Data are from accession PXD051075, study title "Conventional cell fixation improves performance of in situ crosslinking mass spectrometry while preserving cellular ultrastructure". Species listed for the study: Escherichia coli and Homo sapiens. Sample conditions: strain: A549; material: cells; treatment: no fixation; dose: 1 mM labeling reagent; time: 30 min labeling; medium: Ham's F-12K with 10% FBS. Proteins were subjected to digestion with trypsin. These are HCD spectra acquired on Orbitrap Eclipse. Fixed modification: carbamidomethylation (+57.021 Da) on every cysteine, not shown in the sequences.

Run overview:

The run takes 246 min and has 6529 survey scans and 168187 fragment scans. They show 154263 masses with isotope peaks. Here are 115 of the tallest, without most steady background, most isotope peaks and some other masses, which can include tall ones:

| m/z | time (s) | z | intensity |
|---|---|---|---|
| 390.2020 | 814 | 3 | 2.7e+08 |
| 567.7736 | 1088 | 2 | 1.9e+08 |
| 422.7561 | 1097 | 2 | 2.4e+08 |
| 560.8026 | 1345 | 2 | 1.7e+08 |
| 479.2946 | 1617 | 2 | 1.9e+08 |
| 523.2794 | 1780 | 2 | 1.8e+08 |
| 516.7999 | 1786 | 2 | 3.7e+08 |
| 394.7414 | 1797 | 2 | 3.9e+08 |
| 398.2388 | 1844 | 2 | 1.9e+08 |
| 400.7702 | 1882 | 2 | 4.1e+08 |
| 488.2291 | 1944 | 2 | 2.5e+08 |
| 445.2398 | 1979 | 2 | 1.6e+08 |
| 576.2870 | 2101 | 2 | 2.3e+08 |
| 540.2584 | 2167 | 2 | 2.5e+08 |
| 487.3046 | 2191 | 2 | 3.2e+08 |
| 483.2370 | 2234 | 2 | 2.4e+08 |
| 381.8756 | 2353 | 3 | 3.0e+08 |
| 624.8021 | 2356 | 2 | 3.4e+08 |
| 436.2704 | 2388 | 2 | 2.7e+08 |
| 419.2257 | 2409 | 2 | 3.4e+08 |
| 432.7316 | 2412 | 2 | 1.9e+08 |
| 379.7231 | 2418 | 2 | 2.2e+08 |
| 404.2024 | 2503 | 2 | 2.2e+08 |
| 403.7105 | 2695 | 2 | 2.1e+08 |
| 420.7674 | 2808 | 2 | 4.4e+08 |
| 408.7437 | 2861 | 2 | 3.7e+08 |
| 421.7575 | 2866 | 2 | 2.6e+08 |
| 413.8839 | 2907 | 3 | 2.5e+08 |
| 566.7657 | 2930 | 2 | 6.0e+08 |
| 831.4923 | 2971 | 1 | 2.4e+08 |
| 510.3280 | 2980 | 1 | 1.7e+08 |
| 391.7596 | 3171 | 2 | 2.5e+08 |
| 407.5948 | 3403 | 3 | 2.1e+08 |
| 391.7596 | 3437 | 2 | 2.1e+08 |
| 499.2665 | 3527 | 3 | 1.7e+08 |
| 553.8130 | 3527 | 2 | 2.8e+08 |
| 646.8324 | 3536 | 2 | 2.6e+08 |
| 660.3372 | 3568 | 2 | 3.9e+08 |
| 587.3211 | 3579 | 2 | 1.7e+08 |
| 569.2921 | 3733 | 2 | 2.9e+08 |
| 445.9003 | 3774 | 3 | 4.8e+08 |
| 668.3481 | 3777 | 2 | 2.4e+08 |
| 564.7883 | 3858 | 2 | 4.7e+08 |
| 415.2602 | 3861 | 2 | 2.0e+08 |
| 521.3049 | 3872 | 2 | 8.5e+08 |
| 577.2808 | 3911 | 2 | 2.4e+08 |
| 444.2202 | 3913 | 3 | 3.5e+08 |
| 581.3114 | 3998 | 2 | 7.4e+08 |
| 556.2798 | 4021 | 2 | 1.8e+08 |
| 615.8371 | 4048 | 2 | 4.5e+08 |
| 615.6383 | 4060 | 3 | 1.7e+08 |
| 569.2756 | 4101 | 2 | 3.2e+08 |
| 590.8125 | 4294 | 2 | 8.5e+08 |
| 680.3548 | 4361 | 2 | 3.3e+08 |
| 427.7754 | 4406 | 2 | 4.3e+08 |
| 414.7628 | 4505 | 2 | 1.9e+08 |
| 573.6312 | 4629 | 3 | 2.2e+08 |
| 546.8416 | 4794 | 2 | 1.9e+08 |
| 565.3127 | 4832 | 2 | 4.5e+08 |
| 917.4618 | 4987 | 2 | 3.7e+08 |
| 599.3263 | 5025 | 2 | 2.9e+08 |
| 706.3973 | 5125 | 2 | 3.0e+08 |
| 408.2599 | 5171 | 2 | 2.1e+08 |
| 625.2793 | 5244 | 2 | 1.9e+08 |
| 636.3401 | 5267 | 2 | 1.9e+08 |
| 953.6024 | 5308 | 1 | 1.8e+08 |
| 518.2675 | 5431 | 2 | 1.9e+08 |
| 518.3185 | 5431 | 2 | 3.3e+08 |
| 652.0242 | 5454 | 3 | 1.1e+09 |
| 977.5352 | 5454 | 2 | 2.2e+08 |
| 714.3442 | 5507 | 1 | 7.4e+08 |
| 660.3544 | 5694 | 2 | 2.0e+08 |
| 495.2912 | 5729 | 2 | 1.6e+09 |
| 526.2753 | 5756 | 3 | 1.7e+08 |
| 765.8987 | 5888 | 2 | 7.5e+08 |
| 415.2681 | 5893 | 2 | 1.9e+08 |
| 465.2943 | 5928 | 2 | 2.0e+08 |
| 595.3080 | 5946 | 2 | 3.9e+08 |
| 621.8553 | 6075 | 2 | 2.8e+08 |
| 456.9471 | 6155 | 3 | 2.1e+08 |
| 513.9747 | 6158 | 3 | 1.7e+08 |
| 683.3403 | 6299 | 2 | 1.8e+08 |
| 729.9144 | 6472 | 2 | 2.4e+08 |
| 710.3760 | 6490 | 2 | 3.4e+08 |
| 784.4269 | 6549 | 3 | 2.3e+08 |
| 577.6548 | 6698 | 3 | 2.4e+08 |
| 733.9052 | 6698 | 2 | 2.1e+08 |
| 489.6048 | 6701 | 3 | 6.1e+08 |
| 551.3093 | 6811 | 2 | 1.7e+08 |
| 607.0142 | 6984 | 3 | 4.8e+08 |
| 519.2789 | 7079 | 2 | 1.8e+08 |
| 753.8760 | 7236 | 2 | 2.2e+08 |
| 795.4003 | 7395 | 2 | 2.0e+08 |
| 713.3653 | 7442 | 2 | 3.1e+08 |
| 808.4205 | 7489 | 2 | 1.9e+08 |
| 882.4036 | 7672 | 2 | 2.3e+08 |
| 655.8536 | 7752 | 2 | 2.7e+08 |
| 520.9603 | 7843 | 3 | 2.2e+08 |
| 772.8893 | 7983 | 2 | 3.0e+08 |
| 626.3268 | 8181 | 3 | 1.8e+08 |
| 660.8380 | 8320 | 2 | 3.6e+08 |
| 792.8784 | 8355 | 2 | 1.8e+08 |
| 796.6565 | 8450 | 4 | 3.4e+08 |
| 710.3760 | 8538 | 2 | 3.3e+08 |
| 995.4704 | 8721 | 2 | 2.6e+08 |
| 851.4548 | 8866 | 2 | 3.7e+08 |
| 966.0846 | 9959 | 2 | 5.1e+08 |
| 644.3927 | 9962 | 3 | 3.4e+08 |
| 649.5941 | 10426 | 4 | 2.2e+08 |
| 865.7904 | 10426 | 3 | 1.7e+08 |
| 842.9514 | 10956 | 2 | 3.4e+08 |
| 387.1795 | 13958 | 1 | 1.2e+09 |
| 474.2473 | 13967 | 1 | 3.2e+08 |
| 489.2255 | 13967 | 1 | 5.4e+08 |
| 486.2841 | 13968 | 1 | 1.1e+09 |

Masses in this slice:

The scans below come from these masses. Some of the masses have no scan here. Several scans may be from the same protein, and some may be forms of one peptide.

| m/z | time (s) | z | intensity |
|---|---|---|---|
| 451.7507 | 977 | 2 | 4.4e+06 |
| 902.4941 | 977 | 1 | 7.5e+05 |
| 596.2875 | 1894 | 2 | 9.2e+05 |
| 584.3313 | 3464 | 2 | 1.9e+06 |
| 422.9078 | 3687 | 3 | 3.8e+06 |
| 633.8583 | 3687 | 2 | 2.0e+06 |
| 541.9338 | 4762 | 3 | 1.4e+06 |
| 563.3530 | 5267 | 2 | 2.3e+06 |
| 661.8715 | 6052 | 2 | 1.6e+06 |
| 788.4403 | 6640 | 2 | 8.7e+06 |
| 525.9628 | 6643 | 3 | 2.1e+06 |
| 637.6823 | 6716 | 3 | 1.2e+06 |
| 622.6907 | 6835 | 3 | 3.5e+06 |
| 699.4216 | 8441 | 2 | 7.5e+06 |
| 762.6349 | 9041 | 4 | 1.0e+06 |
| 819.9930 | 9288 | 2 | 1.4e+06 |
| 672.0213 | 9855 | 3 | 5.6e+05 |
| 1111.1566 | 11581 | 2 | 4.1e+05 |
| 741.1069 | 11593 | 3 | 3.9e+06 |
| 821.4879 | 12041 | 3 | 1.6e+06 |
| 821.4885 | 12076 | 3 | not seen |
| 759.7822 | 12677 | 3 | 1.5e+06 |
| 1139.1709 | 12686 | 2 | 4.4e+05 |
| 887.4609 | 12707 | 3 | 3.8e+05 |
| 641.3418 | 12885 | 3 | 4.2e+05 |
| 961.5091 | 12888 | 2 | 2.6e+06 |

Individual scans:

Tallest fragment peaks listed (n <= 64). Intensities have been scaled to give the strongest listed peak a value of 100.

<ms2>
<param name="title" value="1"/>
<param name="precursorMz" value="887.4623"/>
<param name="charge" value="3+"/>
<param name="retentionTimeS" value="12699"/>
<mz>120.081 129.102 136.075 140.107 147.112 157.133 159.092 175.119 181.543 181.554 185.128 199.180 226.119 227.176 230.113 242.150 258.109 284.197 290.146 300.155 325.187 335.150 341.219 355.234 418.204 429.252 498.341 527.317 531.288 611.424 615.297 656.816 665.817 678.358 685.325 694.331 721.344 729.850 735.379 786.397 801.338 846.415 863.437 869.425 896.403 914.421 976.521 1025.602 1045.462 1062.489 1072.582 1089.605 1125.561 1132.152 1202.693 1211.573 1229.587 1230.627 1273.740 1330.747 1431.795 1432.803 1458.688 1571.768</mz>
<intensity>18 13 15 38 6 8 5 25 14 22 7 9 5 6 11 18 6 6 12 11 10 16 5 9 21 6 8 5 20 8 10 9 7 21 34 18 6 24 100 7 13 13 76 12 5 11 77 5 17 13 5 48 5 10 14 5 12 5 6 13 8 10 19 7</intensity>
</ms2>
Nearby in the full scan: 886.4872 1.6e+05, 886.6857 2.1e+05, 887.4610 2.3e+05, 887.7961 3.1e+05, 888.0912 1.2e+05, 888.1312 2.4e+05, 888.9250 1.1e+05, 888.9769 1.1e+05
Peptide call: GGGPTSSEQIMK(prop)TGALLLQGFIQDR (probable)
Peak identities: 175.119 [y1]; 290.146 [y2]; 418.204 [y3]; 531.288 [y4]; 678.358 [y5]; 735.379 [y6]; 863.437 [y7]; 976.521 [y8]; 1089.605 [y9]; 1202.693 [y10]; 1330.747 [y12]; 1431.795 [y13]; 801.338 [b9]; 914.421 [b10]; 1045.462 [b11]; 1229.587 [b12]; 615.297 [b12++]; 665.817 [b13++]; 694.331 [b14++]; 1458.688 [b15]; 729.850 [b15++]; 1571.768 [b16]; 786.397 [b16++]; 846.415 [y7-NH3]; 1072.582 [y9-NH3]; 896.403 [b10-H2O]; 1211.573 [b12-H2O]; 656.816 [b13-H2O++]; 685.325 [b14-H2O++]; 157.133 [internal-AL-CO]; 185.128 [internal-AL]; 199.180 [internal-LL-CO]; 227.176 [internal-LL]; 230.113 [internal-TGA]; 242.150 [internal-QI]; 258.109 [internal-EQ]; 355.234 [internal-LLQ]; 429.252 [internal-IMK(prop)]; 120.081 [imm F]; 1432.803 [y13 M+1]

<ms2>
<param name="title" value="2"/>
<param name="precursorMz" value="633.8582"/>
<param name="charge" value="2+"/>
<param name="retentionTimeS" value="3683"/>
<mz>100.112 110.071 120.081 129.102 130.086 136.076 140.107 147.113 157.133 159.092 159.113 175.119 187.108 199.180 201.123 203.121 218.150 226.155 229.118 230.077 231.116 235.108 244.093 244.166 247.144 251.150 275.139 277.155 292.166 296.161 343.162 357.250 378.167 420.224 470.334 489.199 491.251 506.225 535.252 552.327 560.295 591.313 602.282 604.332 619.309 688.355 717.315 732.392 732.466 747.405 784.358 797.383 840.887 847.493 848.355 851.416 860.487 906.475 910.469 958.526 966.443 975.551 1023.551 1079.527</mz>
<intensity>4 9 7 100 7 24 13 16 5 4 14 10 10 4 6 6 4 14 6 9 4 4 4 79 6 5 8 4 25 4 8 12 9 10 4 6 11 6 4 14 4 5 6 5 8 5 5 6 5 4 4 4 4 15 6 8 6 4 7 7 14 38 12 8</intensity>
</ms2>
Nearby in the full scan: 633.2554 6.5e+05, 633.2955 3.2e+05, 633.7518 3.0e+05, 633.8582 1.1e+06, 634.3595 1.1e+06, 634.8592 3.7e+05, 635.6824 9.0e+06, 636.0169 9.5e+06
Peptide call: YKQDVYLLPK (confident)
Peak identities: 147.113 [y1]; 244.166 [y2]; 357.250 [y3]; 470.334 [y4]; 732.466 [y6]; 847.493 [y7]; 975.551 [y8]; 552.327 [y9++]; 292.166 [b2]; 420.224 [b3]; 535.252 [b4]; 797.383 [b6]; 910.469 [b7]; 1023.551 [b8]; 129.102 [y1-H2O]; 130.086 [y1-NH3]; 226.155 [y2-H2O]; 958.526 [y8-NH3]; 275.139 [b2-NH3]; 244.093 [internal-QD]; 277.155 [internal-YL]; 343.162 [internal-QDV]; 378.167 [internal-DVY]; 491.251 [internal-DVYL]; 506.225 [internal-QDVY]; 136.076 [imm Y]

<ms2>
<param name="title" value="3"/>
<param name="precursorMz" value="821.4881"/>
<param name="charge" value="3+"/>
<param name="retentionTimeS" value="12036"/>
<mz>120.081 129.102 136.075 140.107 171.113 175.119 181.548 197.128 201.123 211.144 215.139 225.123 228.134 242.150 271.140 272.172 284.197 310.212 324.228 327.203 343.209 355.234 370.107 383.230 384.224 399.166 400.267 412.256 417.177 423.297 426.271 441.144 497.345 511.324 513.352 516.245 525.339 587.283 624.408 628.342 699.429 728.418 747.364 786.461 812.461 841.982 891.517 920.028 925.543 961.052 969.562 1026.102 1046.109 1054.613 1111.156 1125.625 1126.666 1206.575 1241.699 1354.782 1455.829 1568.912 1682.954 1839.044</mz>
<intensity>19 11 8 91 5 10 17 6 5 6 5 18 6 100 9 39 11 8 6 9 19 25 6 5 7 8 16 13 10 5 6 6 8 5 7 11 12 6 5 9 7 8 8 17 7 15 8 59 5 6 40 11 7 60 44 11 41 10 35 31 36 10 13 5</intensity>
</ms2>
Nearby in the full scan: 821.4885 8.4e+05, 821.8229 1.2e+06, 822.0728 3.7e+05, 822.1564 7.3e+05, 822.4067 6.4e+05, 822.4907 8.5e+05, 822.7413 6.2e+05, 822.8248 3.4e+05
Peptide call: GK(prop)LGLVGVNLTLDGVK(prop)SWLKPR (probable)
Peak identities: 175.119 [y1]; 272.172 [y2]; 400.267 [y3]; 513.352 [y4]; 699.429 [y5]; 786.461 [y6]; 1126.666 [y9]; 1241.699 [y10]; 1354.782 [y11]; 1455.829 [y12]; 728.418 [y12++]; 1568.912 [y13]; 1682.954 [y14]; 841.982 [y14++]; 891.517 [y15++]; 1839.044 [y16]; 920.028 [y16++]; 969.562 [y17++]; 1026.102 [y18++]; 1054.613 [y19++]; 1111.156 [y20++]; 242.150 [b2]; 355.234 [b3]; 412.256 [b4]; 525.339 [b5]; 624.408 [b6]; 961.052 [y17-NH3++]; 1046.109 [y19-NH3++]; 225.123 [b2-NH3]; 497.345 [a5]; 171.113 [internal-LG]; 197.128 [internal-LT-H2O]; 215.139 [internal-LT]; 228.134 [internal-NL]; 271.140 [internal-GVN]; 284.197 [internal-VK(prop)]; 327.203 [internal-VNL]; 384.224 [internal-GVNL]

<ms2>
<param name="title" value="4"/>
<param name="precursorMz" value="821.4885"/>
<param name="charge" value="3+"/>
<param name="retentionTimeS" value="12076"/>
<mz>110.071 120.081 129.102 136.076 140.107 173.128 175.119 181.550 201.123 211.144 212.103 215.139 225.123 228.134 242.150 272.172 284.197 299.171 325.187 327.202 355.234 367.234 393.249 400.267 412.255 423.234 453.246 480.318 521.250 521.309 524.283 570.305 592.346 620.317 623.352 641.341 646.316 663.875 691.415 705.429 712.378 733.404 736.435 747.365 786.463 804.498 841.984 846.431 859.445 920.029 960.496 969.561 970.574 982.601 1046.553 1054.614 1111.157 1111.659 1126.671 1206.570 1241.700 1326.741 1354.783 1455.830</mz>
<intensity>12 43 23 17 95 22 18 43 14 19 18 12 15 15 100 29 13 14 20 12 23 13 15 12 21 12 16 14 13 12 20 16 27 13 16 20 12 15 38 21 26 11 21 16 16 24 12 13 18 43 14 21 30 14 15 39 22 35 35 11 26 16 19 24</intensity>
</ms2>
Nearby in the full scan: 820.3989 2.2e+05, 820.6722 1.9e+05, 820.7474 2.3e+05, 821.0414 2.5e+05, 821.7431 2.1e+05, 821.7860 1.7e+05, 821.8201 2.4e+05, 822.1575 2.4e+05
Same precursor as scan 3. Recurring here: that scan's y10, y11, y12, y14++, y16++, y17++, y19++ and y20++.
Peptide call: GK(prop)LGLVGVNLTLDGVK(prop)SWLKPR (probable)
Peak identities: 175.119 [y1]; 272.172 [y2]; 400.267 [y3]; 786.463 [y6]; 970.574 [y7]; 1126.671 [y9]; 1241.700 [y10]; 1354.783 [y11]; 1455.830 [y12]; 841.984 [y14++]; 920.029 [y16++]; 969.561 [y17++]; 1054.614 [y19++]; 1111.157 [y20++]; 242.150 [b2]; 355.234 [b3]; 412.255 [b4]; 225.123 [b2-NH3]; 284.197 [internal-LGL]; 327.202 [internal-VNL]; 1111.659 [y20++ M+1]

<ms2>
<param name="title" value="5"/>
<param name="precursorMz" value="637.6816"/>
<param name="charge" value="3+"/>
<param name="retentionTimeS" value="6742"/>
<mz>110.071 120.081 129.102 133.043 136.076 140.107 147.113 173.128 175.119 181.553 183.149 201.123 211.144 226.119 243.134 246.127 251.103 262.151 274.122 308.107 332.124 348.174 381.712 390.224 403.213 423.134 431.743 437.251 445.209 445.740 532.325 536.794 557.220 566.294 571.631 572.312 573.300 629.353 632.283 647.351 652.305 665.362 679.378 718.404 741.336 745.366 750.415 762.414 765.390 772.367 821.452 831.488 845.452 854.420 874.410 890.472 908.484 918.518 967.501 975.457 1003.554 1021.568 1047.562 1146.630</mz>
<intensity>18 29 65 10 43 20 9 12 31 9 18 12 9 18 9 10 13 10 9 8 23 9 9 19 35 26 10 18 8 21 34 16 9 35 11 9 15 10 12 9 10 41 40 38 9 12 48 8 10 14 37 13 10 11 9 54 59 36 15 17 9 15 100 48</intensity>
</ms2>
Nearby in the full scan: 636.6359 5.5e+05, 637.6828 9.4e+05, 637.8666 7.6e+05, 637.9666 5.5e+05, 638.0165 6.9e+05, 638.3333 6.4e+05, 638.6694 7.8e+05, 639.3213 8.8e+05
Peptide call: K(prop)IHTEPQLSAALEYVR (likely)
Peak identities: 175.119 [y1]; 437.251 [y3]; 566.294 [y4]; 679.378 [y5]; 750.415 [y6]; 821.452 [y7]; 908.484 [y8]; 1021.568 [y9]; 665.362 [b5]; 762.414 [b6]; 381.712 [b6++]; 890.472 [b7]; 445.740 [b7++]; 1003.554 [b8]; 647.351 [b5-H2O]; 536.794 [b9-H2O++]; 572.312 [b10-H2O++]; 110.071 [imm H]; 136.076 [imm Y]

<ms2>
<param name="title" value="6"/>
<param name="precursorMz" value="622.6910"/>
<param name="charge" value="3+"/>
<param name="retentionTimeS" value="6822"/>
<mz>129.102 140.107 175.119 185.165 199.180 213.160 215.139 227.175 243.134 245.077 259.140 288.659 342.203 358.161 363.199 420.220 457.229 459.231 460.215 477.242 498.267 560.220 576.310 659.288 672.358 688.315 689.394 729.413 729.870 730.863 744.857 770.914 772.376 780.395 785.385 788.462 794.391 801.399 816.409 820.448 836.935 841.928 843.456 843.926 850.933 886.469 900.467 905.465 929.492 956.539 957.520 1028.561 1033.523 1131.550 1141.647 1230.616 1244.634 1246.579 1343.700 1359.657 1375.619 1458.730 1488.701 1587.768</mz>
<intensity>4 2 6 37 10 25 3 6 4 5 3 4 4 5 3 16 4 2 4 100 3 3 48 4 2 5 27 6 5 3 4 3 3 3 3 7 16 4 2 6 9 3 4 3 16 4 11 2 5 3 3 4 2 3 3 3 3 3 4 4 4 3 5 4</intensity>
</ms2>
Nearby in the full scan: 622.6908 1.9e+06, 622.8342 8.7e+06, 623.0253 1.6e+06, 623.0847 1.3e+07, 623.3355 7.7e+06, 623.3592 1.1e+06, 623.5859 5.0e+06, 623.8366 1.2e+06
Peptide call: LLVGVDEK(prop)LNPEDIKK (unlikely)
Peak identities: 729.413 [y6]; 843.456 [y7]; 956.539 [y8]; 770.914 [y13++]; 820.448 [y14++]; 227.175 [b2]; 129.102 [y1-H2O]; 199.180 [a2]

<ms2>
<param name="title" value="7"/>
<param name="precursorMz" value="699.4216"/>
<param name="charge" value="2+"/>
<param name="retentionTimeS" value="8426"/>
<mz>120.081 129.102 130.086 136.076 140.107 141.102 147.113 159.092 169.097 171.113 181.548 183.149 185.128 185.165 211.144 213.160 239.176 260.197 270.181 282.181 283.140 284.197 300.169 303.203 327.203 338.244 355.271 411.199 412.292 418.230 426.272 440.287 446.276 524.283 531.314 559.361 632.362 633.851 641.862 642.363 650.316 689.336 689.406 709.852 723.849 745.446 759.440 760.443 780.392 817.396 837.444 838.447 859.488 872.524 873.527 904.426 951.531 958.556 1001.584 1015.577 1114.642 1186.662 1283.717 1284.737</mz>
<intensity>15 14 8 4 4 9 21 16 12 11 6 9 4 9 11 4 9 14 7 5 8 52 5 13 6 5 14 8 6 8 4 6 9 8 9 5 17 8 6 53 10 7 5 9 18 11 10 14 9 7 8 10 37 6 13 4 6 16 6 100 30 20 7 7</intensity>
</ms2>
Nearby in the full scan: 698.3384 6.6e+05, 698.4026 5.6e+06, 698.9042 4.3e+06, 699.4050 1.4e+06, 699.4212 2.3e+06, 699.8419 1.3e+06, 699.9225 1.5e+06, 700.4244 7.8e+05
Peptide call: LGLVGVNLTLDGVK (confident)
Peak identities: 147.113 [y1]; 303.203 [y3]; 418.230 [y4]; 531.314 [y5]; 632.362 [y6]; 745.446 [y7]; 859.488 [y8]; 958.556 [y9]; 1015.577 [y10]; 1114.642 [y11]; 171.113 [b2]; 284.197 [b3]; 440.287 [b5]; 129.102 [y1-H2O]; 130.086 [y1-NH3]; 412.292 [a5]; 185.165 [internal-LV-CO]; 213.160 [internal-LV]; 270.181 [internal-GLV]; 327.203 [internal-VNL]
Likely also present: IPANQLAELWLK [z=2] - 211.144 [b2]; 260.197 [y2]; 282.181 [b3]; 446.276 [y3]; 524.283 [b5]; 559.361 [y4]; 759.440 [y6]; 837.444 [b8]; 872.524 [y7]

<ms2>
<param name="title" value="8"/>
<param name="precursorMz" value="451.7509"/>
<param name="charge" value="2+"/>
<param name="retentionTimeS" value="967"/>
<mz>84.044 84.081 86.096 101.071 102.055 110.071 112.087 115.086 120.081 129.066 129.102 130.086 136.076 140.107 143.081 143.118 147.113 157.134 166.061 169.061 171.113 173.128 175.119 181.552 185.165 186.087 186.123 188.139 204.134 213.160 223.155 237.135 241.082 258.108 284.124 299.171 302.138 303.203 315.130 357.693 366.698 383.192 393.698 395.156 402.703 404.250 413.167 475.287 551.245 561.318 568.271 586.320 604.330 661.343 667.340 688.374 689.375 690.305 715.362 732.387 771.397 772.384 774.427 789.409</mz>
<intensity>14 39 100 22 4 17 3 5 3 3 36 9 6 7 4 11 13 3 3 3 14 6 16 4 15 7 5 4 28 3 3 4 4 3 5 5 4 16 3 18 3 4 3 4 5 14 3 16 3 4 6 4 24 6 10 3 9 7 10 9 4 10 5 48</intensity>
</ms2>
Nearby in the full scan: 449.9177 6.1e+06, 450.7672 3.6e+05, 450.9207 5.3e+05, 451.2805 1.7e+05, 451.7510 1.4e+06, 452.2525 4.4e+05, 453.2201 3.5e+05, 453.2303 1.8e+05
Peptide call: LGQEATVGK (confident)
Peak identities: 147.113 [y1]; 204.134 [y2]; 303.203 [y3]; 404.250 [y4]; 475.287 [y5]; 604.330 [y6]; 732.387 [y7]; 366.698 [y7++]; 789.409 [y8]; 171.113 [b2]; 299.171 [b3]; 129.102 [y1-H2O]; 130.086 [y1-NH3]; 186.123 [y2-H2O]; 586.320 [y6-H2O]; 715.362 [y7-NH3]; 357.693 [y7-H2O++]; 771.397 [y8-H2O]; 772.384 [y8-NH3]; 143.118 [a2]; 186.087 [internal-GQ]; 258.108 [internal-QE]; 315.130 [internal-GQE]; 84.044 [imm E-H2O]; 84.081 [imm K-NH3]; 86.096 [imm L/I]; 101.071 [imm Q]; 102.055 [imm E]

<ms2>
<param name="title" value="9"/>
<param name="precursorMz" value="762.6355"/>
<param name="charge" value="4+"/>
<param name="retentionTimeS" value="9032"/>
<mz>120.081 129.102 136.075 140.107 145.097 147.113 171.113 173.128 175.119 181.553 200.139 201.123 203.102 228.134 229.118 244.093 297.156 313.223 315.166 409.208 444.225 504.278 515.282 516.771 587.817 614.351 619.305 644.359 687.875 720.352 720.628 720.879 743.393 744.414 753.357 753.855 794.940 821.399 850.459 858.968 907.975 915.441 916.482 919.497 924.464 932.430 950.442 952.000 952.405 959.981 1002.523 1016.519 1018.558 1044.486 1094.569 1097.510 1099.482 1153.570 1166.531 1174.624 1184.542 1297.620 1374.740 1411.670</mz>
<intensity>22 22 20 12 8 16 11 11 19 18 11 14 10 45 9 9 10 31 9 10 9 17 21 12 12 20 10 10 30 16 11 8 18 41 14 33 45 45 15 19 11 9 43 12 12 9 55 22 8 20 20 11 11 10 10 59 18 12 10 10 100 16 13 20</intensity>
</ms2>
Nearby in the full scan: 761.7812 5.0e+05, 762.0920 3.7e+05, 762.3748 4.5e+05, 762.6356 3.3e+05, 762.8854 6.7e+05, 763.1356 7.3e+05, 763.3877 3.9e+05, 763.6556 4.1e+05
Peptide call: TAKDVVEN(deam)GETADQTLSLMEQLRGEALK (probable)
Peak identities: 147.113 [y1]; 1174.624 [y10]; 587.817 [y10++]; 644.359 [y11++]; 1374.740 [y12]; 687.875 [y12++]; 744.414 [y13++]; 794.940 [y14++]; 858.968 [y15++]; 916.482 [y16++]; 952.000 [y17++]; 1002.523 [y18++]; 515.282 [b5]; 614.351 [b6]; 743.393 [b7]; 915.441 [b9]; 1044.486 [b10]; 129.102 [y1-H2O]; 313.223 [y3-H2O]; 850.459 [y15-NH3++]; 907.975 [y16-NH3++]; 145.097 [a2]; 315.166 [internal-AKD]

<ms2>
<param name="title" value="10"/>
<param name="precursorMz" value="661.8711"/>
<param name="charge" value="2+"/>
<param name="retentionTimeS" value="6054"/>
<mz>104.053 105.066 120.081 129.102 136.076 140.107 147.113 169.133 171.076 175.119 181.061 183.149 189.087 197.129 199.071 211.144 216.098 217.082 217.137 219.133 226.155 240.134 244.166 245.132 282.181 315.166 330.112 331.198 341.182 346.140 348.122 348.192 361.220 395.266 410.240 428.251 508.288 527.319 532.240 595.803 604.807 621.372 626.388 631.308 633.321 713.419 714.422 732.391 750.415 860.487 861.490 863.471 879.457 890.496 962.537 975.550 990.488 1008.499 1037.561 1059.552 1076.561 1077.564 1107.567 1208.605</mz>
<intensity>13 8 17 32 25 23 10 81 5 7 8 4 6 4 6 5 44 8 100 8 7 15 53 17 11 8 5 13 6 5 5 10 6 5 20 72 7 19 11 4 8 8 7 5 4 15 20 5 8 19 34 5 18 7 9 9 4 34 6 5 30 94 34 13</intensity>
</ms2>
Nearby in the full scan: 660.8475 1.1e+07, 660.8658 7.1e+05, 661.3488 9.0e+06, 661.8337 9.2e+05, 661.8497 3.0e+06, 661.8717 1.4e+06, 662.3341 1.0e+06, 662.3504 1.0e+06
Peptide call: YK(prop)QDVYLLPK (possible)
Peak identities: 147.113 [y1]; 244.166 [y2]; 975.550 [y8]; 348.192 [b2]; 129.102 [y1-H2O]; 226.155 [y2-H2O]; 136.076 [imm Y]

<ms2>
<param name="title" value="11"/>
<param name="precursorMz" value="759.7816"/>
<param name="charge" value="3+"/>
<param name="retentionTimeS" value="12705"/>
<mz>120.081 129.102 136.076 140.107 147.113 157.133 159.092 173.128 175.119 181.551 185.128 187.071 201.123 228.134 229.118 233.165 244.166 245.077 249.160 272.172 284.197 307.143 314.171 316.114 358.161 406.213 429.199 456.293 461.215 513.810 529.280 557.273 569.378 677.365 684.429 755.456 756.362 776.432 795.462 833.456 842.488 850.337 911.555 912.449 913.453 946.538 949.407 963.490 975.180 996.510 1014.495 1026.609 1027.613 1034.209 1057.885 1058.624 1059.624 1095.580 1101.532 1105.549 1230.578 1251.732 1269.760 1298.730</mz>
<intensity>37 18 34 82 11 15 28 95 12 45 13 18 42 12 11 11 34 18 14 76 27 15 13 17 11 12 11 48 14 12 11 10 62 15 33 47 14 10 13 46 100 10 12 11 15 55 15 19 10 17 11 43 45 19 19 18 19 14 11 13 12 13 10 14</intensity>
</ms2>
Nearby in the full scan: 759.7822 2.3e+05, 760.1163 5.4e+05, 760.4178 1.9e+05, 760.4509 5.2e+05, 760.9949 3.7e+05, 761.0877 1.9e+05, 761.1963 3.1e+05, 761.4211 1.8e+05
Peptide call: LGLVGVNLTLDGVK(prop)SWLK(prop)PR (possible)
Peak identities: 175.119 [y1]; 272.172 [y2]; 456.293 [y3]; 569.378 [y4]; 755.456 [y5]; 842.488 [y6]; 1026.609 [y7]; 513.810 [y7++]; 284.197 [b3]; 1251.732 [b13]; 159.092 [imm W]; 1027.613 [y7 M+1]

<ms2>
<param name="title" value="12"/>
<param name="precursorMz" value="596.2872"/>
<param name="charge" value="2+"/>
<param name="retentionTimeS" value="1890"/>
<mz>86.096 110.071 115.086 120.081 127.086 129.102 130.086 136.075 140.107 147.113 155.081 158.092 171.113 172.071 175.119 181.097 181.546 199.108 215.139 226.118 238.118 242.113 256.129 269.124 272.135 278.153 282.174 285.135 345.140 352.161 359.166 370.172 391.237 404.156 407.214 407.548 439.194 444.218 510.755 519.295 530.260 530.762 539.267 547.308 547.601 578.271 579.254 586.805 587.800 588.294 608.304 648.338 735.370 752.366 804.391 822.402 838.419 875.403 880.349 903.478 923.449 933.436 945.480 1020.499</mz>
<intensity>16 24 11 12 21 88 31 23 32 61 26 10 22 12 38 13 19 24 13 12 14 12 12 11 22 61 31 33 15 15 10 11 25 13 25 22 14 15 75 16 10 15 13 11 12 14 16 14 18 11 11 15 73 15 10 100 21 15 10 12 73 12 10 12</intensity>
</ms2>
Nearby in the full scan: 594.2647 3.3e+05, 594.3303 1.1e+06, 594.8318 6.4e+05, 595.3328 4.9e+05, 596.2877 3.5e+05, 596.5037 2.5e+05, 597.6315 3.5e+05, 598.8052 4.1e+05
Peptide call: GGGPTSSEQIMK (confident)
Peak identities: 147.113 [y1]; 278.153 [y2]; 391.237 [y3]; 519.295 [y4]; 648.338 [y5]; 735.370 [y6]; 822.402 [y7]; 923.449 [y8]; 1020.499 [y9]; 510.755 [y9++]; 539.267 [y10++]; 172.071 [b3]; 269.124 [b4]; 370.172 [b5]; 129.102 [y1-H2O]; 130.086 [y1-NH3]; 804.391 [y7-H2O]; 530.260 [y10-H2O++]; 352.161 [b5-H2O]; 439.194 [b6-H2O]; 127.086 [internal-GP-CO]; 155.081 [internal-GP]; 171.113 [internal-PT-CO]; 181.097 [internal-PT-H2O]; 199.108 [internal-PT]; 238.118 [internal-GPT-H2O]; 256.129 [internal-GPT]; 345.140 [internal-SEQ]; 86.096 [imm L/I]

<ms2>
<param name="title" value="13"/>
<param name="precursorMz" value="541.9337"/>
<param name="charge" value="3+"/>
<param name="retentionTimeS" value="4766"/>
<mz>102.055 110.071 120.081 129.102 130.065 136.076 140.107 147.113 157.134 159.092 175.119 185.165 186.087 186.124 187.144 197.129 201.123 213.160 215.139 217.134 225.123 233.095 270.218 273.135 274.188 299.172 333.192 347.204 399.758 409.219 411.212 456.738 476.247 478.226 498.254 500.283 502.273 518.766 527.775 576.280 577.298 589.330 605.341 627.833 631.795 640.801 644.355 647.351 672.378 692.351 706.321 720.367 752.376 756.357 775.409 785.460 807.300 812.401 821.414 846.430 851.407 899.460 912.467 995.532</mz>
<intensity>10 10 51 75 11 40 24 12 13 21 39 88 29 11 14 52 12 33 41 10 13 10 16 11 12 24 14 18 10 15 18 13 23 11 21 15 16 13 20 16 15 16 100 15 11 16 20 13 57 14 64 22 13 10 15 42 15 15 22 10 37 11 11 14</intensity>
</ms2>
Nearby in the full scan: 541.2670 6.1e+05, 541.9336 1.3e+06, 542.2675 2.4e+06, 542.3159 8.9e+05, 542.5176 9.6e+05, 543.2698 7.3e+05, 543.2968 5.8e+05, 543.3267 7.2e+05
Peptide call: LVMEDGKMDPVAYR (confident)
Peak identities: 175.119 [y1]; 409.219 [y3]; 605.341 [y5]; 720.367 [y6]; 851.407 [y7]; 518.766 [y9++]; 576.280 [y10++]; 640.801 [y11++]; 706.321 [y12++]; 213.160 [b2]; 631.795 [y11-H2O++]; 756.357 [b7-NH3]; 185.165 [a2]; 812.401 [p++]; 102.055 [imm E]; 136.076 [imm Y]
Likely also present: ELETVAAHQFPEVR [z=3] - 274.188 [y2]; 500.283 [y4]; 647.351 [y5]; 775.409 [y6]; 912.467 [y7]

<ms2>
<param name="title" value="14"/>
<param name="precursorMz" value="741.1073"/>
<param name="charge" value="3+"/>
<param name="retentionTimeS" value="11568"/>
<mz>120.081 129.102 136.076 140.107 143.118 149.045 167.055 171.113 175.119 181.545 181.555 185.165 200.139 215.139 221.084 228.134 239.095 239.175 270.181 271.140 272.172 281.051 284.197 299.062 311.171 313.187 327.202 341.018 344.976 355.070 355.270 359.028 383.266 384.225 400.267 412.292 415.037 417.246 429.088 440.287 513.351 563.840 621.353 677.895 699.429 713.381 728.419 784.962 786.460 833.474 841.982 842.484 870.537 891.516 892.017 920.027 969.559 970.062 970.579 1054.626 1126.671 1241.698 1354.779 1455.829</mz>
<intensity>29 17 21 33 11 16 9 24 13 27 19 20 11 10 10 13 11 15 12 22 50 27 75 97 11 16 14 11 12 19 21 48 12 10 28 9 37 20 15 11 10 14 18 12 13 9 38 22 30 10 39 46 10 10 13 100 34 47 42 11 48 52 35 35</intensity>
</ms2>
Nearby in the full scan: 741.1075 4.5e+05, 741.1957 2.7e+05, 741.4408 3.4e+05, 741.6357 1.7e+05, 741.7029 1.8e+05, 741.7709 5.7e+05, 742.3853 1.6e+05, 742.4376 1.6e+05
Compared with scan 3, the neutral mass is about 241.14 Da lighter. Recurring here: scan 3's y10, y11, y12, y12++, y14++, y15++, y16++ and y17++. Moved by the same mass: scan 3's b4 to 171.113 (b2 here), b5 to 284.197 (b3 here), b6 to 383.266 (b4 here).
Peptide call: LGLVGVNLTLDGVK(prop)SWLKPR (probable)
Peak identities: 175.119 [y1]; 272.172 [y2]; 400.267 [y3]; 513.351 [y4]; 699.429 [y5]; 786.460 [y6]; 970.579 [y7]; 1126.671 [y9]; 563.840 [y9++]; 1241.698 [y10]; 621.353 [y10++]; 1354.779 [y11]; 677.895 [y11++]; 1455.829 [y12]; 728.419 [y12++]; 784.962 [y13++]; 841.982 [y14++]; 891.516 [y15++]; 920.027 [y16++]; 969.559 [y17++]; 171.113 [b2]; 284.197 [b3]; 383.266 [b4]; 440.287 [b5]; 833.474 [y14-NH3++]; 143.118 [a2]; 355.270 [a4]; 412.292 [a5]; 200.139 [internal-NL-CO]; 215.139 [internal-LT]; 228.134 [internal-NL]; 270.181 [internal-GLV]; 271.140 [internal-GVN]; 327.202 [internal-VNL]; 384.225 [internal-GVNL]; 842.484 [y14++ M+1]; 892.017 [y15++ M+1]; 970.062 [y17++ M+1]

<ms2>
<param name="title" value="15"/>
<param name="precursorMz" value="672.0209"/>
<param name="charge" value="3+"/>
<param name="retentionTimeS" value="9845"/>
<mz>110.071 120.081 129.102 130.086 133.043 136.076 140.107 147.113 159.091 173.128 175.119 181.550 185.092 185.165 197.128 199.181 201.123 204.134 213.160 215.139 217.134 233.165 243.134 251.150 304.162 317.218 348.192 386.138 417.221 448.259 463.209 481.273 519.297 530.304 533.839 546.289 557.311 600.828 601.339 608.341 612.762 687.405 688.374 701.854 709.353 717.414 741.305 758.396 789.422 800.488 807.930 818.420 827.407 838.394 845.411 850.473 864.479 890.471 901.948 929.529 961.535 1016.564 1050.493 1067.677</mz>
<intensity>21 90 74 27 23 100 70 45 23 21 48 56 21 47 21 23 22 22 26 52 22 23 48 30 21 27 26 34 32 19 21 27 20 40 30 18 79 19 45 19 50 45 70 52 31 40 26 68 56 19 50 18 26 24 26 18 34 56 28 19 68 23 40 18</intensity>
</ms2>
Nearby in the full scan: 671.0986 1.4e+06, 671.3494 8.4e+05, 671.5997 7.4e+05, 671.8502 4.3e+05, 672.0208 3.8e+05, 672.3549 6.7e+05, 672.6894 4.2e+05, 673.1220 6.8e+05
Peptide call: ELLYK(prop)FICTTSAIQNR as its M+1 isotope (probable)
Peak identities: 175.119 [y1]; 417.221 [y3]; 530.304 [y4]; 601.339 [y5]; 688.374 [y6]; 789.422 [y7]; 890.471 [y8]; 1050.493 [y9]; 243.134 [b2]; 850.473 [b6]; 215.139 [a2]; 608.341 [internal-LYK(prop)F]; 120.081 [imm F]; 133.043 [imm C(cam)]; 136.076 [imm Y]

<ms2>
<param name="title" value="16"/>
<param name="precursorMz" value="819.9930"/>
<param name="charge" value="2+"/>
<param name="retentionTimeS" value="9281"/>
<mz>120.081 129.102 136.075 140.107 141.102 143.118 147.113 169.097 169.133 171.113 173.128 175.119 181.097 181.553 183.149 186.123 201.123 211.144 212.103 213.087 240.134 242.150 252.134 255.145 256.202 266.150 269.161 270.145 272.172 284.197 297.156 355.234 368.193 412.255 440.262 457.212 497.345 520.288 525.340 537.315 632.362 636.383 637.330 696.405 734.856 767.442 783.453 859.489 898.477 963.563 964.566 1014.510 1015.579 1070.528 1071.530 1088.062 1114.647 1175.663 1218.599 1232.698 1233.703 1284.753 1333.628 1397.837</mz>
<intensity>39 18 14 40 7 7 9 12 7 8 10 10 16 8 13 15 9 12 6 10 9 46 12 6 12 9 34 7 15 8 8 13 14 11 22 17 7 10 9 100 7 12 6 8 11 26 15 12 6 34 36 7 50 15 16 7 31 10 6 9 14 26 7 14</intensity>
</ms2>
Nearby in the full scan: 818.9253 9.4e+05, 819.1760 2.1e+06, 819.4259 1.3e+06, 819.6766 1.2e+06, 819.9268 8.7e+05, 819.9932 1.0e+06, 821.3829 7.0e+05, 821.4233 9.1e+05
Compared with scan 3, this peptide measures about 823.47 Da lighter. The peaks in common include scan 3's b2, b3, b4 and b5. Moved by the same mass: that scan's y12 to 632.362 (y6 here), y14 to 859.489 (y8 here), y16 to 1015.579 (y10 here).
Peptide call: GK(prop)LGLVGVNLTLDGVK (probable)
Peak identities: 147.113 [y1]; 632.362 [y6]; 859.489 [y8]; 1015.579 [y10]; 1114.647 [y11]; 1284.753 [y13]; 1397.837 [y14]; 242.150 [b2]; 355.234 [b3]; 412.255 [b4]; 525.340 [b5]; 129.102 [y1-H2O]; 497.345 [a5]; 284.197 [internal-LGL]

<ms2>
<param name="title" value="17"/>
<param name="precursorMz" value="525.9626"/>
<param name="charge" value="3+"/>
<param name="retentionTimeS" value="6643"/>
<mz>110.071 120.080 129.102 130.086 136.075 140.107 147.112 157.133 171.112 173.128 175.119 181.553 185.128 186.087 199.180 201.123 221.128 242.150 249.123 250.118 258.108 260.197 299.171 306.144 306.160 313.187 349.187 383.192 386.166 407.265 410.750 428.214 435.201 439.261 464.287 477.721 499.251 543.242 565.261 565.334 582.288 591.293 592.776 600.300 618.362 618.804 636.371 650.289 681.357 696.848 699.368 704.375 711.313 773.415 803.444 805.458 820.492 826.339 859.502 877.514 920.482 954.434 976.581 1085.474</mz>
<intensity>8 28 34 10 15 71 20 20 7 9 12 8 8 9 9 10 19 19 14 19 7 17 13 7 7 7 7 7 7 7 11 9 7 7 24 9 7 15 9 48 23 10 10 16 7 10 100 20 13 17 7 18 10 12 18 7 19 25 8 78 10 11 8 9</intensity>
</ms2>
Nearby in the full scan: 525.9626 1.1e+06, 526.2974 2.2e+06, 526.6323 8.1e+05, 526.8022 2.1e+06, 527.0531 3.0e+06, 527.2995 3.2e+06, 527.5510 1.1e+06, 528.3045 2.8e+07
Relative to scan 8, this peptide measures about 673.38 Da heavier. Shared peaks include scan 8's b2, b3 and y1. Moved by the same mass: scan 8's y2 to 877.514 (y8 here), y3 to 976.581 (y9 here).
Peptide call: LGQEATVGK(prop)ATGFLK (probable)
Peak identities: 147.112 [y1]; 260.197 [y2]; 407.265 [y3]; 464.287 [y4]; 565.334 [y5]; 636.371 [y6]; 820.492 [y7]; 410.750 [y7++]; 877.514 [y8]; 439.261 [y8++]; 976.581 [y9]; 171.112 [b2]; 299.171 [b3]; 428.214 [b4]; 499.251 [b5]; 600.300 [b6]; 699.368 [b7]; 129.102 [y1-H2O]; 130.086 [y1-NH3]; 618.362 [y6-H2O]; 859.502 [y8-H2O]; 582.288 [b6-H2O]; 681.357 [b7-H2O]; 173.128 [internal-TV-CO]; 186.087 [internal-GQ]; 201.123 [internal-TV]; 242.150 [internal-GK(prop)]; 258.108 [internal-QE]; 306.144 [internal-TGF]; 313.187 [internal-GK(prop)A]; 386.166 [internal-GQEA]; 120.080 [imm F]

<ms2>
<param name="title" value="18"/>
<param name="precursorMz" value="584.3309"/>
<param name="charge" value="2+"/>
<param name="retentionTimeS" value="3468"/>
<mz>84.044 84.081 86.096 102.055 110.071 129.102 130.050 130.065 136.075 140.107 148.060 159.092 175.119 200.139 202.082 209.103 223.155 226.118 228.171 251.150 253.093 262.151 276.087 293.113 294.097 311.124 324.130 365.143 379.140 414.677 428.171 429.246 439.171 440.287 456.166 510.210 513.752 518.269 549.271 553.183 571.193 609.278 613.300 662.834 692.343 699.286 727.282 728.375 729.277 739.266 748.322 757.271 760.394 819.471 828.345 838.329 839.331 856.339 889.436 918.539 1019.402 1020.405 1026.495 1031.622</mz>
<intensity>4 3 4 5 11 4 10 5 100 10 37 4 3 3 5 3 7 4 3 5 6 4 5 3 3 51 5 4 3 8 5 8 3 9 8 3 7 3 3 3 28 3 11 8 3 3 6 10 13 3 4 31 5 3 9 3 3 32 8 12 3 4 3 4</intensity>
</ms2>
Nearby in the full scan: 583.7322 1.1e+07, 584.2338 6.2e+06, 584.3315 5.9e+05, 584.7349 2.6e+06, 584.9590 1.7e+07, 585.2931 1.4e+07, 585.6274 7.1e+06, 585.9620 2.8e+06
Peptide call: not identified

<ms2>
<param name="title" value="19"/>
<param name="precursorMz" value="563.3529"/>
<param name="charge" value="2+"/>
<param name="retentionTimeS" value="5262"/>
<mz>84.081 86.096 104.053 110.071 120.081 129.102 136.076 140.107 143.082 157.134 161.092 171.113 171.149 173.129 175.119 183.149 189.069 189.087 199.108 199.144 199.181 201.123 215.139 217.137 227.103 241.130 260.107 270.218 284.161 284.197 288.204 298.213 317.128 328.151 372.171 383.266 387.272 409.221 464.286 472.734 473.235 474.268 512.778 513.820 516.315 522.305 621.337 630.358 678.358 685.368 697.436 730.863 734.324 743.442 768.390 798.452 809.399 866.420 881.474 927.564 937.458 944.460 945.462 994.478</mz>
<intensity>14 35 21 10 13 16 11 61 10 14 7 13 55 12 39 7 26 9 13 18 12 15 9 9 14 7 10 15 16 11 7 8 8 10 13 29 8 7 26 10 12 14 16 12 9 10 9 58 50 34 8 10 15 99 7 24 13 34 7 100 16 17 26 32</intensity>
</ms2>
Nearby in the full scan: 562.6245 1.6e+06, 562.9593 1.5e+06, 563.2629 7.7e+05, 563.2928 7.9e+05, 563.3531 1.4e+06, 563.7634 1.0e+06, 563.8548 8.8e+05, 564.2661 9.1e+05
Peptide call: VVK(prop)LNEVIR (probable)
Peak identities: 175.119 [y1]; 288.204 [y2]; 387.272 [y3]; 516.315 [y4]; 630.358 [y5]; 743.442 [y6]; 927.564 [y7]; 464.286 [y7++]; 513.820 [y8++]; 199.144 [b2]; 383.266 [b3]; 171.149 [a2]; 86.096 [imm L/I]

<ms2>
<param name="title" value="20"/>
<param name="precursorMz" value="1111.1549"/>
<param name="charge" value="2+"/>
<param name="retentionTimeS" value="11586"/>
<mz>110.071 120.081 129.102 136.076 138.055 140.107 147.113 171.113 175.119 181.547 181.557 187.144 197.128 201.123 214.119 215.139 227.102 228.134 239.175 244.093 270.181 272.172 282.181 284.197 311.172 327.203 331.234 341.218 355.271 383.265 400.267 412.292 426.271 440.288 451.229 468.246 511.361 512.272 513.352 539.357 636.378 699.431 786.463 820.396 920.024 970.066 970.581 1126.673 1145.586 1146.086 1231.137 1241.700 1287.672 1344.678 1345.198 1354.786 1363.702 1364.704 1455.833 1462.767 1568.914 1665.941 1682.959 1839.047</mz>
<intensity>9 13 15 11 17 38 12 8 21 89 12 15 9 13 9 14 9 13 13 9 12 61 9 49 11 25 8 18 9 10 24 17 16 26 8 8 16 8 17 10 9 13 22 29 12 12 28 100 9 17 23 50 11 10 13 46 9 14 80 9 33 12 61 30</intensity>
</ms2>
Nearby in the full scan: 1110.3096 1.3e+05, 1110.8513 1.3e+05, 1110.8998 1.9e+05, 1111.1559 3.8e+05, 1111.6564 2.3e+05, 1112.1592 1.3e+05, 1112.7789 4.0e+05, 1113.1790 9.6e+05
Same neutral mass as scan 14, at another charge and at about the same time. Recurring here: scan 14's y5, y6, y7, y9, y10, y11, y12 and y16++.
Peptide call: LGLVGVNLTLDGVK(prop)SWLKPR (probable)
Peak identities: 175.119 [y1]; 272.172 [y2]; 400.267 [y3]; 513.352 [y4]; 699.431 [y5]; 786.463 [y6]; 970.581 [y7]; 1126.673 [y9]; 1241.700 [y10]; 1354.786 [y11]; 1455.833 [y12]; 1568.914 [y13]; 1682.959 [y14]; 1839.047 [y16]; 920.024 [y16++]; 171.113 [b2]; 284.197 [b3]; 383.265 [b4]; 440.288 [b5]; 539.357 [b6]; 1665.941 [y14-NH3]; 355.271 [a4]; 412.292 [a5]; 511.361 [a6]; 187.144 [internal-LT-CO]; 197.128 [internal-LT-H2O]; 214.119 [internal-VN]; 215.139 [internal-LT]; 228.134 [internal-NL]; 270.181 [internal-GLV]; 327.203 [internal-VNL]; 341.218 [internal-GVK(prop)]

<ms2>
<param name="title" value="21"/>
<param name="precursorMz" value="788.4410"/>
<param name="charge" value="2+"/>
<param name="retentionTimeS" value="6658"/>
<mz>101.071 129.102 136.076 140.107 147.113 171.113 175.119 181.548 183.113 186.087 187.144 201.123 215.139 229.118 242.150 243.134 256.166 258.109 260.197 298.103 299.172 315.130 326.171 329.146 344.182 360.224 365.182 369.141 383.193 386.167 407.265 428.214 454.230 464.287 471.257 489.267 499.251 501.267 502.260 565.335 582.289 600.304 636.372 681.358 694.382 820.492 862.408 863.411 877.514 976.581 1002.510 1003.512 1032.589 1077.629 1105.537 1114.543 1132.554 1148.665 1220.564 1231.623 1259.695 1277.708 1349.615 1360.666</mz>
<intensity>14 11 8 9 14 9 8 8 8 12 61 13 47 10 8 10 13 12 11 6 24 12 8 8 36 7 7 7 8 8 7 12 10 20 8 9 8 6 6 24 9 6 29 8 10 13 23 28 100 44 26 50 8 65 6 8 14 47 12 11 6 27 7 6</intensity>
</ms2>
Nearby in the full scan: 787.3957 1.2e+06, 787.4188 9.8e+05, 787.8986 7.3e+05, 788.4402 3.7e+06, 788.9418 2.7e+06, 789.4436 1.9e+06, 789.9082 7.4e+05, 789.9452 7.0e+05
The same neutral mass as scan 17, at another charge and at about the same time. Recurring here: that scan's y2, y3, y4, y5, y6, y7, y8 and y9.
Peptide call: LGQEATVGK(prop)ATGFLK (probable)
Peak identities: 147.113 [y1]; 260.197 [y2]; 407.265 [y3]; 464.287 [y4]; 565.335 [y5]; 636.372 [y6]; 820.492 [y7]; 877.514 [y8]; 976.581 [y9]; 1077.629 [y10]; 1148.665 [y11]; 1277.708 [y12]; 171.113 [b2]; 299.172 [b3]; 428.214 [b4]; 499.251 [b5]; 600.304 [b6]; 129.102 [y1-H2O]; 1259.695 [y12-H2O]; 694.382 [y13-H2O++]; 582.289 [b6-H2O]; 681.358 [b7-H2O]; 471.257 [a5]; 183.113 [internal-TV-H2O]; 186.087 [internal-GQ]; 201.123 [internal-TV]; 242.150 [internal-GK(prop)]; 256.166 [internal-K(prop)A]; 258.109 [internal-QE]; 315.130 [internal-GQE]; 329.146 [internal-QEA]; 386.167 [internal-GQEA]; 101.071 [imm Q]

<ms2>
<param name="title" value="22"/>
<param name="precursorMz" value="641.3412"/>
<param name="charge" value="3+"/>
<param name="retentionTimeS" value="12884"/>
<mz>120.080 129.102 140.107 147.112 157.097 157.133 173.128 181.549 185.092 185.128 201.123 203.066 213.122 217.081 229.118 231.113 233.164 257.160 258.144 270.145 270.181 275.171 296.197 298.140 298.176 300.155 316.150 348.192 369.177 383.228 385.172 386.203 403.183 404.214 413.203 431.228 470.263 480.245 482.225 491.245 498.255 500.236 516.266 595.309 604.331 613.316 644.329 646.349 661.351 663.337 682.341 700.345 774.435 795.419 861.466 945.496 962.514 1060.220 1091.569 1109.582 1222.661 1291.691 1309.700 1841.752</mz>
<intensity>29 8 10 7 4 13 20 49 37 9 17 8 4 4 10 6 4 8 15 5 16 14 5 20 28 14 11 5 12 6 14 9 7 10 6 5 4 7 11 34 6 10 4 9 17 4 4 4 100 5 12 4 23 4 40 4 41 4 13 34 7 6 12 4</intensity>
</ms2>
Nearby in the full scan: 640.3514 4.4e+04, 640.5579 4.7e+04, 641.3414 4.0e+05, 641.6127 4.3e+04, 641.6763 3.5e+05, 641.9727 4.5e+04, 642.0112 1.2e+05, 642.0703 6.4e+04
Peptide call: (ac)-AALDSLSLFTSLGLSEQK (confident)
Peak identities: 147.112 [y1]; 275.171 [y2]; 404.214 [y3]; 491.245 [y4]; 604.331 [y5]; 661.351 [y6]; 774.435 [y7]; 861.466 [y8]; 962.514 [y9]; 1109.582 [y10]; 1222.661 [y11]; 1309.700 [y12]; 185.092 [b2]; 298.176 [b3]; 413.203 [b4]; 500.236 [b5]; 613.316 [b6]; 700.345 [b7]; 129.102 [y1-H2O]; 257.160 [y2-H2O]; 258.144 [y2-NH3]; 386.203 [y3-H2O]; 644.329 [y6-NH3]; 945.496 [y9-NH3]; 1091.569 [y10-H2O]; 1291.691 [y12-H2O]; 646.349 [y12-H2O++]; 482.225 [b5-H2O]; 595.309 [b6-H2O]; 682.341 [b7-H2O]; 795.419 [b8-H2O]; 157.097 [a2]; 270.181 [a3]; 157.133 [internal-AL-CO]; 173.128 [internal-SL-CO]; 185.128 [internal-AL]; 201.123 [internal-SL]; 203.066 [internal-DS]; 217.081 [internal-SE]; 229.118 [internal-LD]; 298.140 [internal-LDS-H2O]; 300.155 [internal-ALD]; 316.150 [internal-LDS]; 348.192 [internal-SLF]; 403.183 [internal-DSLS]; 120.080 [imm F]

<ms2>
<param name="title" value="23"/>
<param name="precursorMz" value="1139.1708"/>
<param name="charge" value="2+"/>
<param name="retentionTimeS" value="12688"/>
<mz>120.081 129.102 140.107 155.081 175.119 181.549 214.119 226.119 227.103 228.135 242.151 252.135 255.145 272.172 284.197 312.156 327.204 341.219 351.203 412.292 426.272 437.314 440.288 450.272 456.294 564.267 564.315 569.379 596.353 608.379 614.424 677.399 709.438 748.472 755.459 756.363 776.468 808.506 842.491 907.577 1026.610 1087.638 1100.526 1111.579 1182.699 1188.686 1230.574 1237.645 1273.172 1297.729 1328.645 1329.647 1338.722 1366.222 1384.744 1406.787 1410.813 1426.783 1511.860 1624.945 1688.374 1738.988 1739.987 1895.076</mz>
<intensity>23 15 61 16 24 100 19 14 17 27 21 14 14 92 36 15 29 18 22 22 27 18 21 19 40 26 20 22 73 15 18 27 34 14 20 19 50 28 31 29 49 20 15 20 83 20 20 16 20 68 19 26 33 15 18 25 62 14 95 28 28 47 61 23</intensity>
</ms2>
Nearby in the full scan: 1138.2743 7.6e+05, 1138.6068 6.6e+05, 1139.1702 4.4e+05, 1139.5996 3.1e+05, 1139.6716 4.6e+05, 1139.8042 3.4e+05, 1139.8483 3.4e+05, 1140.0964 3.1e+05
Compared with scan 14, this peptide measures about 56.03 Da heavier. The peaks in common include that scan's b3, b5, y1 and y2. Moved by the same mass: that scan's y3 to 456.294, y4 to 569.379, y5 to 755.459, y6 to 842.491, y7 to 1026.610.
Peptide call: LGLVGVNLTLDGVK(prop)SWLK(prop)PR (probable)
Peak identities: 175.119 [y1]; 272.172 [y2]; 456.294 [y3]; 569.379 [y4]; 755.459 [y5]; 842.491 [y6]; 1026.610 [y7]; 1182.699 [y9]; 1297.729 [y10]; 1410.813 [y11]; 1511.860 [y12]; 1624.945 [y13]; 1738.988 [y14]; 1895.076 [y16]; 284.197 [b3]; 440.288 [b5]; 255.145 [y2-NH3]; 748.472 [b8-H2O]; 412.292 [a5]; 214.119 [internal-VN]; 228.135 [internal-NL]; 327.204 [internal-VNL]; 341.219 [internal-GVK(prop)]; 1739.987 [y14 M+1]

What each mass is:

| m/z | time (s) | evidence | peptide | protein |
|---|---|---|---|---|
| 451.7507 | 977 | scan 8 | LGQEATVGK | ACLY |
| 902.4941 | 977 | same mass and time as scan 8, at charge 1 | LGQEATVGK | ACLY |
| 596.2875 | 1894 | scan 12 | GGGPTSSEQIMK | BAX |
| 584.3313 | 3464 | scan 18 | unknown | - |
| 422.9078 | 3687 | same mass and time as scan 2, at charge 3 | YKQDVYLLPK | AHCYL1 (or a close relative) |
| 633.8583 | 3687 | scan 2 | YKQDVYLLPK | AHCYL1 (or a close relative) |
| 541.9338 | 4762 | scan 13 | LVMEDGKMDPVAYR | QARS1 |
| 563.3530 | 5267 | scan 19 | VVK(prop)LNEVIR | AHCYL1 |
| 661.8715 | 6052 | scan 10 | YK(prop)QDVYLLPK (only a guess) | AHCYL1 (or a close relative), if the peptide is right |
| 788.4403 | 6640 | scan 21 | LGQEATVGK(prop)ATGFLK | ACLY |
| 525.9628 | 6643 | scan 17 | LGQEATVGK(prop)ATGFLK | ACLY |
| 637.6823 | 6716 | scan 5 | K(prop)IHTEPQLSAALEYVR (uncertain) | QARS1, if the peptide is right |
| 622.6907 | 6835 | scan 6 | LLVGVDEK(prop)LNPEDIKK (only a guess) | ACLY, if the peptide is right |
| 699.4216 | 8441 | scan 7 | LGLVGVNLTLDGVK | ACLY |
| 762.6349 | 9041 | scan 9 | TAKDVVEN(deam)GETADQTLSLMEQLRGEALK | QARS1 |
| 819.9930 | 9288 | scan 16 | GK(prop)LGLVGVNLTLDGVK | ACLY |
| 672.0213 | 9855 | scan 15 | ELLYK(prop)FICTTSAIQNR as its M+1 isotope | ACLY |
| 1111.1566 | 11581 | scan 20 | LGLVGVNLTLDGVK(prop)SWLKPR | ACLY |
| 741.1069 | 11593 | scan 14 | LGLVGVNLTLDGVK(prop)SWLKPR | ACLY |
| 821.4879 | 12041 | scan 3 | GK(prop)LGLVGVNLTLDGVK(prop)SWLKPR | ACLY |
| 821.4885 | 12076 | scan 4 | GK(prop)LGLVGVNLTLDGVK(prop)SWLKPR | ACLY |
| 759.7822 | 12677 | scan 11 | LGLVGVNLTLDGVK(prop)SWLK(prop)PR (only a guess) | ACLY, if the peptide is right |
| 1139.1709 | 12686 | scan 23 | LGLVGVNLTLDGVK(prop)SWLK(prop)PR | ACLY |
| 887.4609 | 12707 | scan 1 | GGGPTSSEQIMK(prop)TGALLLQGFIQDR | BAX |
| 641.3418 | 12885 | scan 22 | (ac)-AALDSLSLFTSLGLSEQK | QARS1 |
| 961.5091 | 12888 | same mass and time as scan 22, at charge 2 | (ac)-AALDSLSLFTSLGLSEQK | QARS1 |

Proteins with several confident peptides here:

- Scans 1 and 12: 2 peptides of Apoptosis regulator BAX (BAX, Q07812). These scans cover residues 10-34 of its 192 residues.
- Scans 2 and 19: 2 peptides of S-adenosylhomocysteine hydrolase-like protein 1 (AHCYL1, O43865). These scans cover residues 357-365 and 477-486 of its 530 residues. 1 of the peptides could also come from a close relative. Scan 10 may belong here too.
- Scans 3, 4, 7, 8, 14, 15, 16, 17, 20, 21 and 23: 7 peptides of ATP-citrate synthase (ACLY, P53396). These scans cover residues 13-28 and 67-103 of its 1101 residues. Scans 6 and 11 may belong here too.
- Scans 9, 13 and 22: 3 peptides of Glutamine--tRNA ligase (QARS1, P47897). These scans cover residues 2-19, 203-230 and 406-419 of its 775 residues. Scan 5 may belong here too.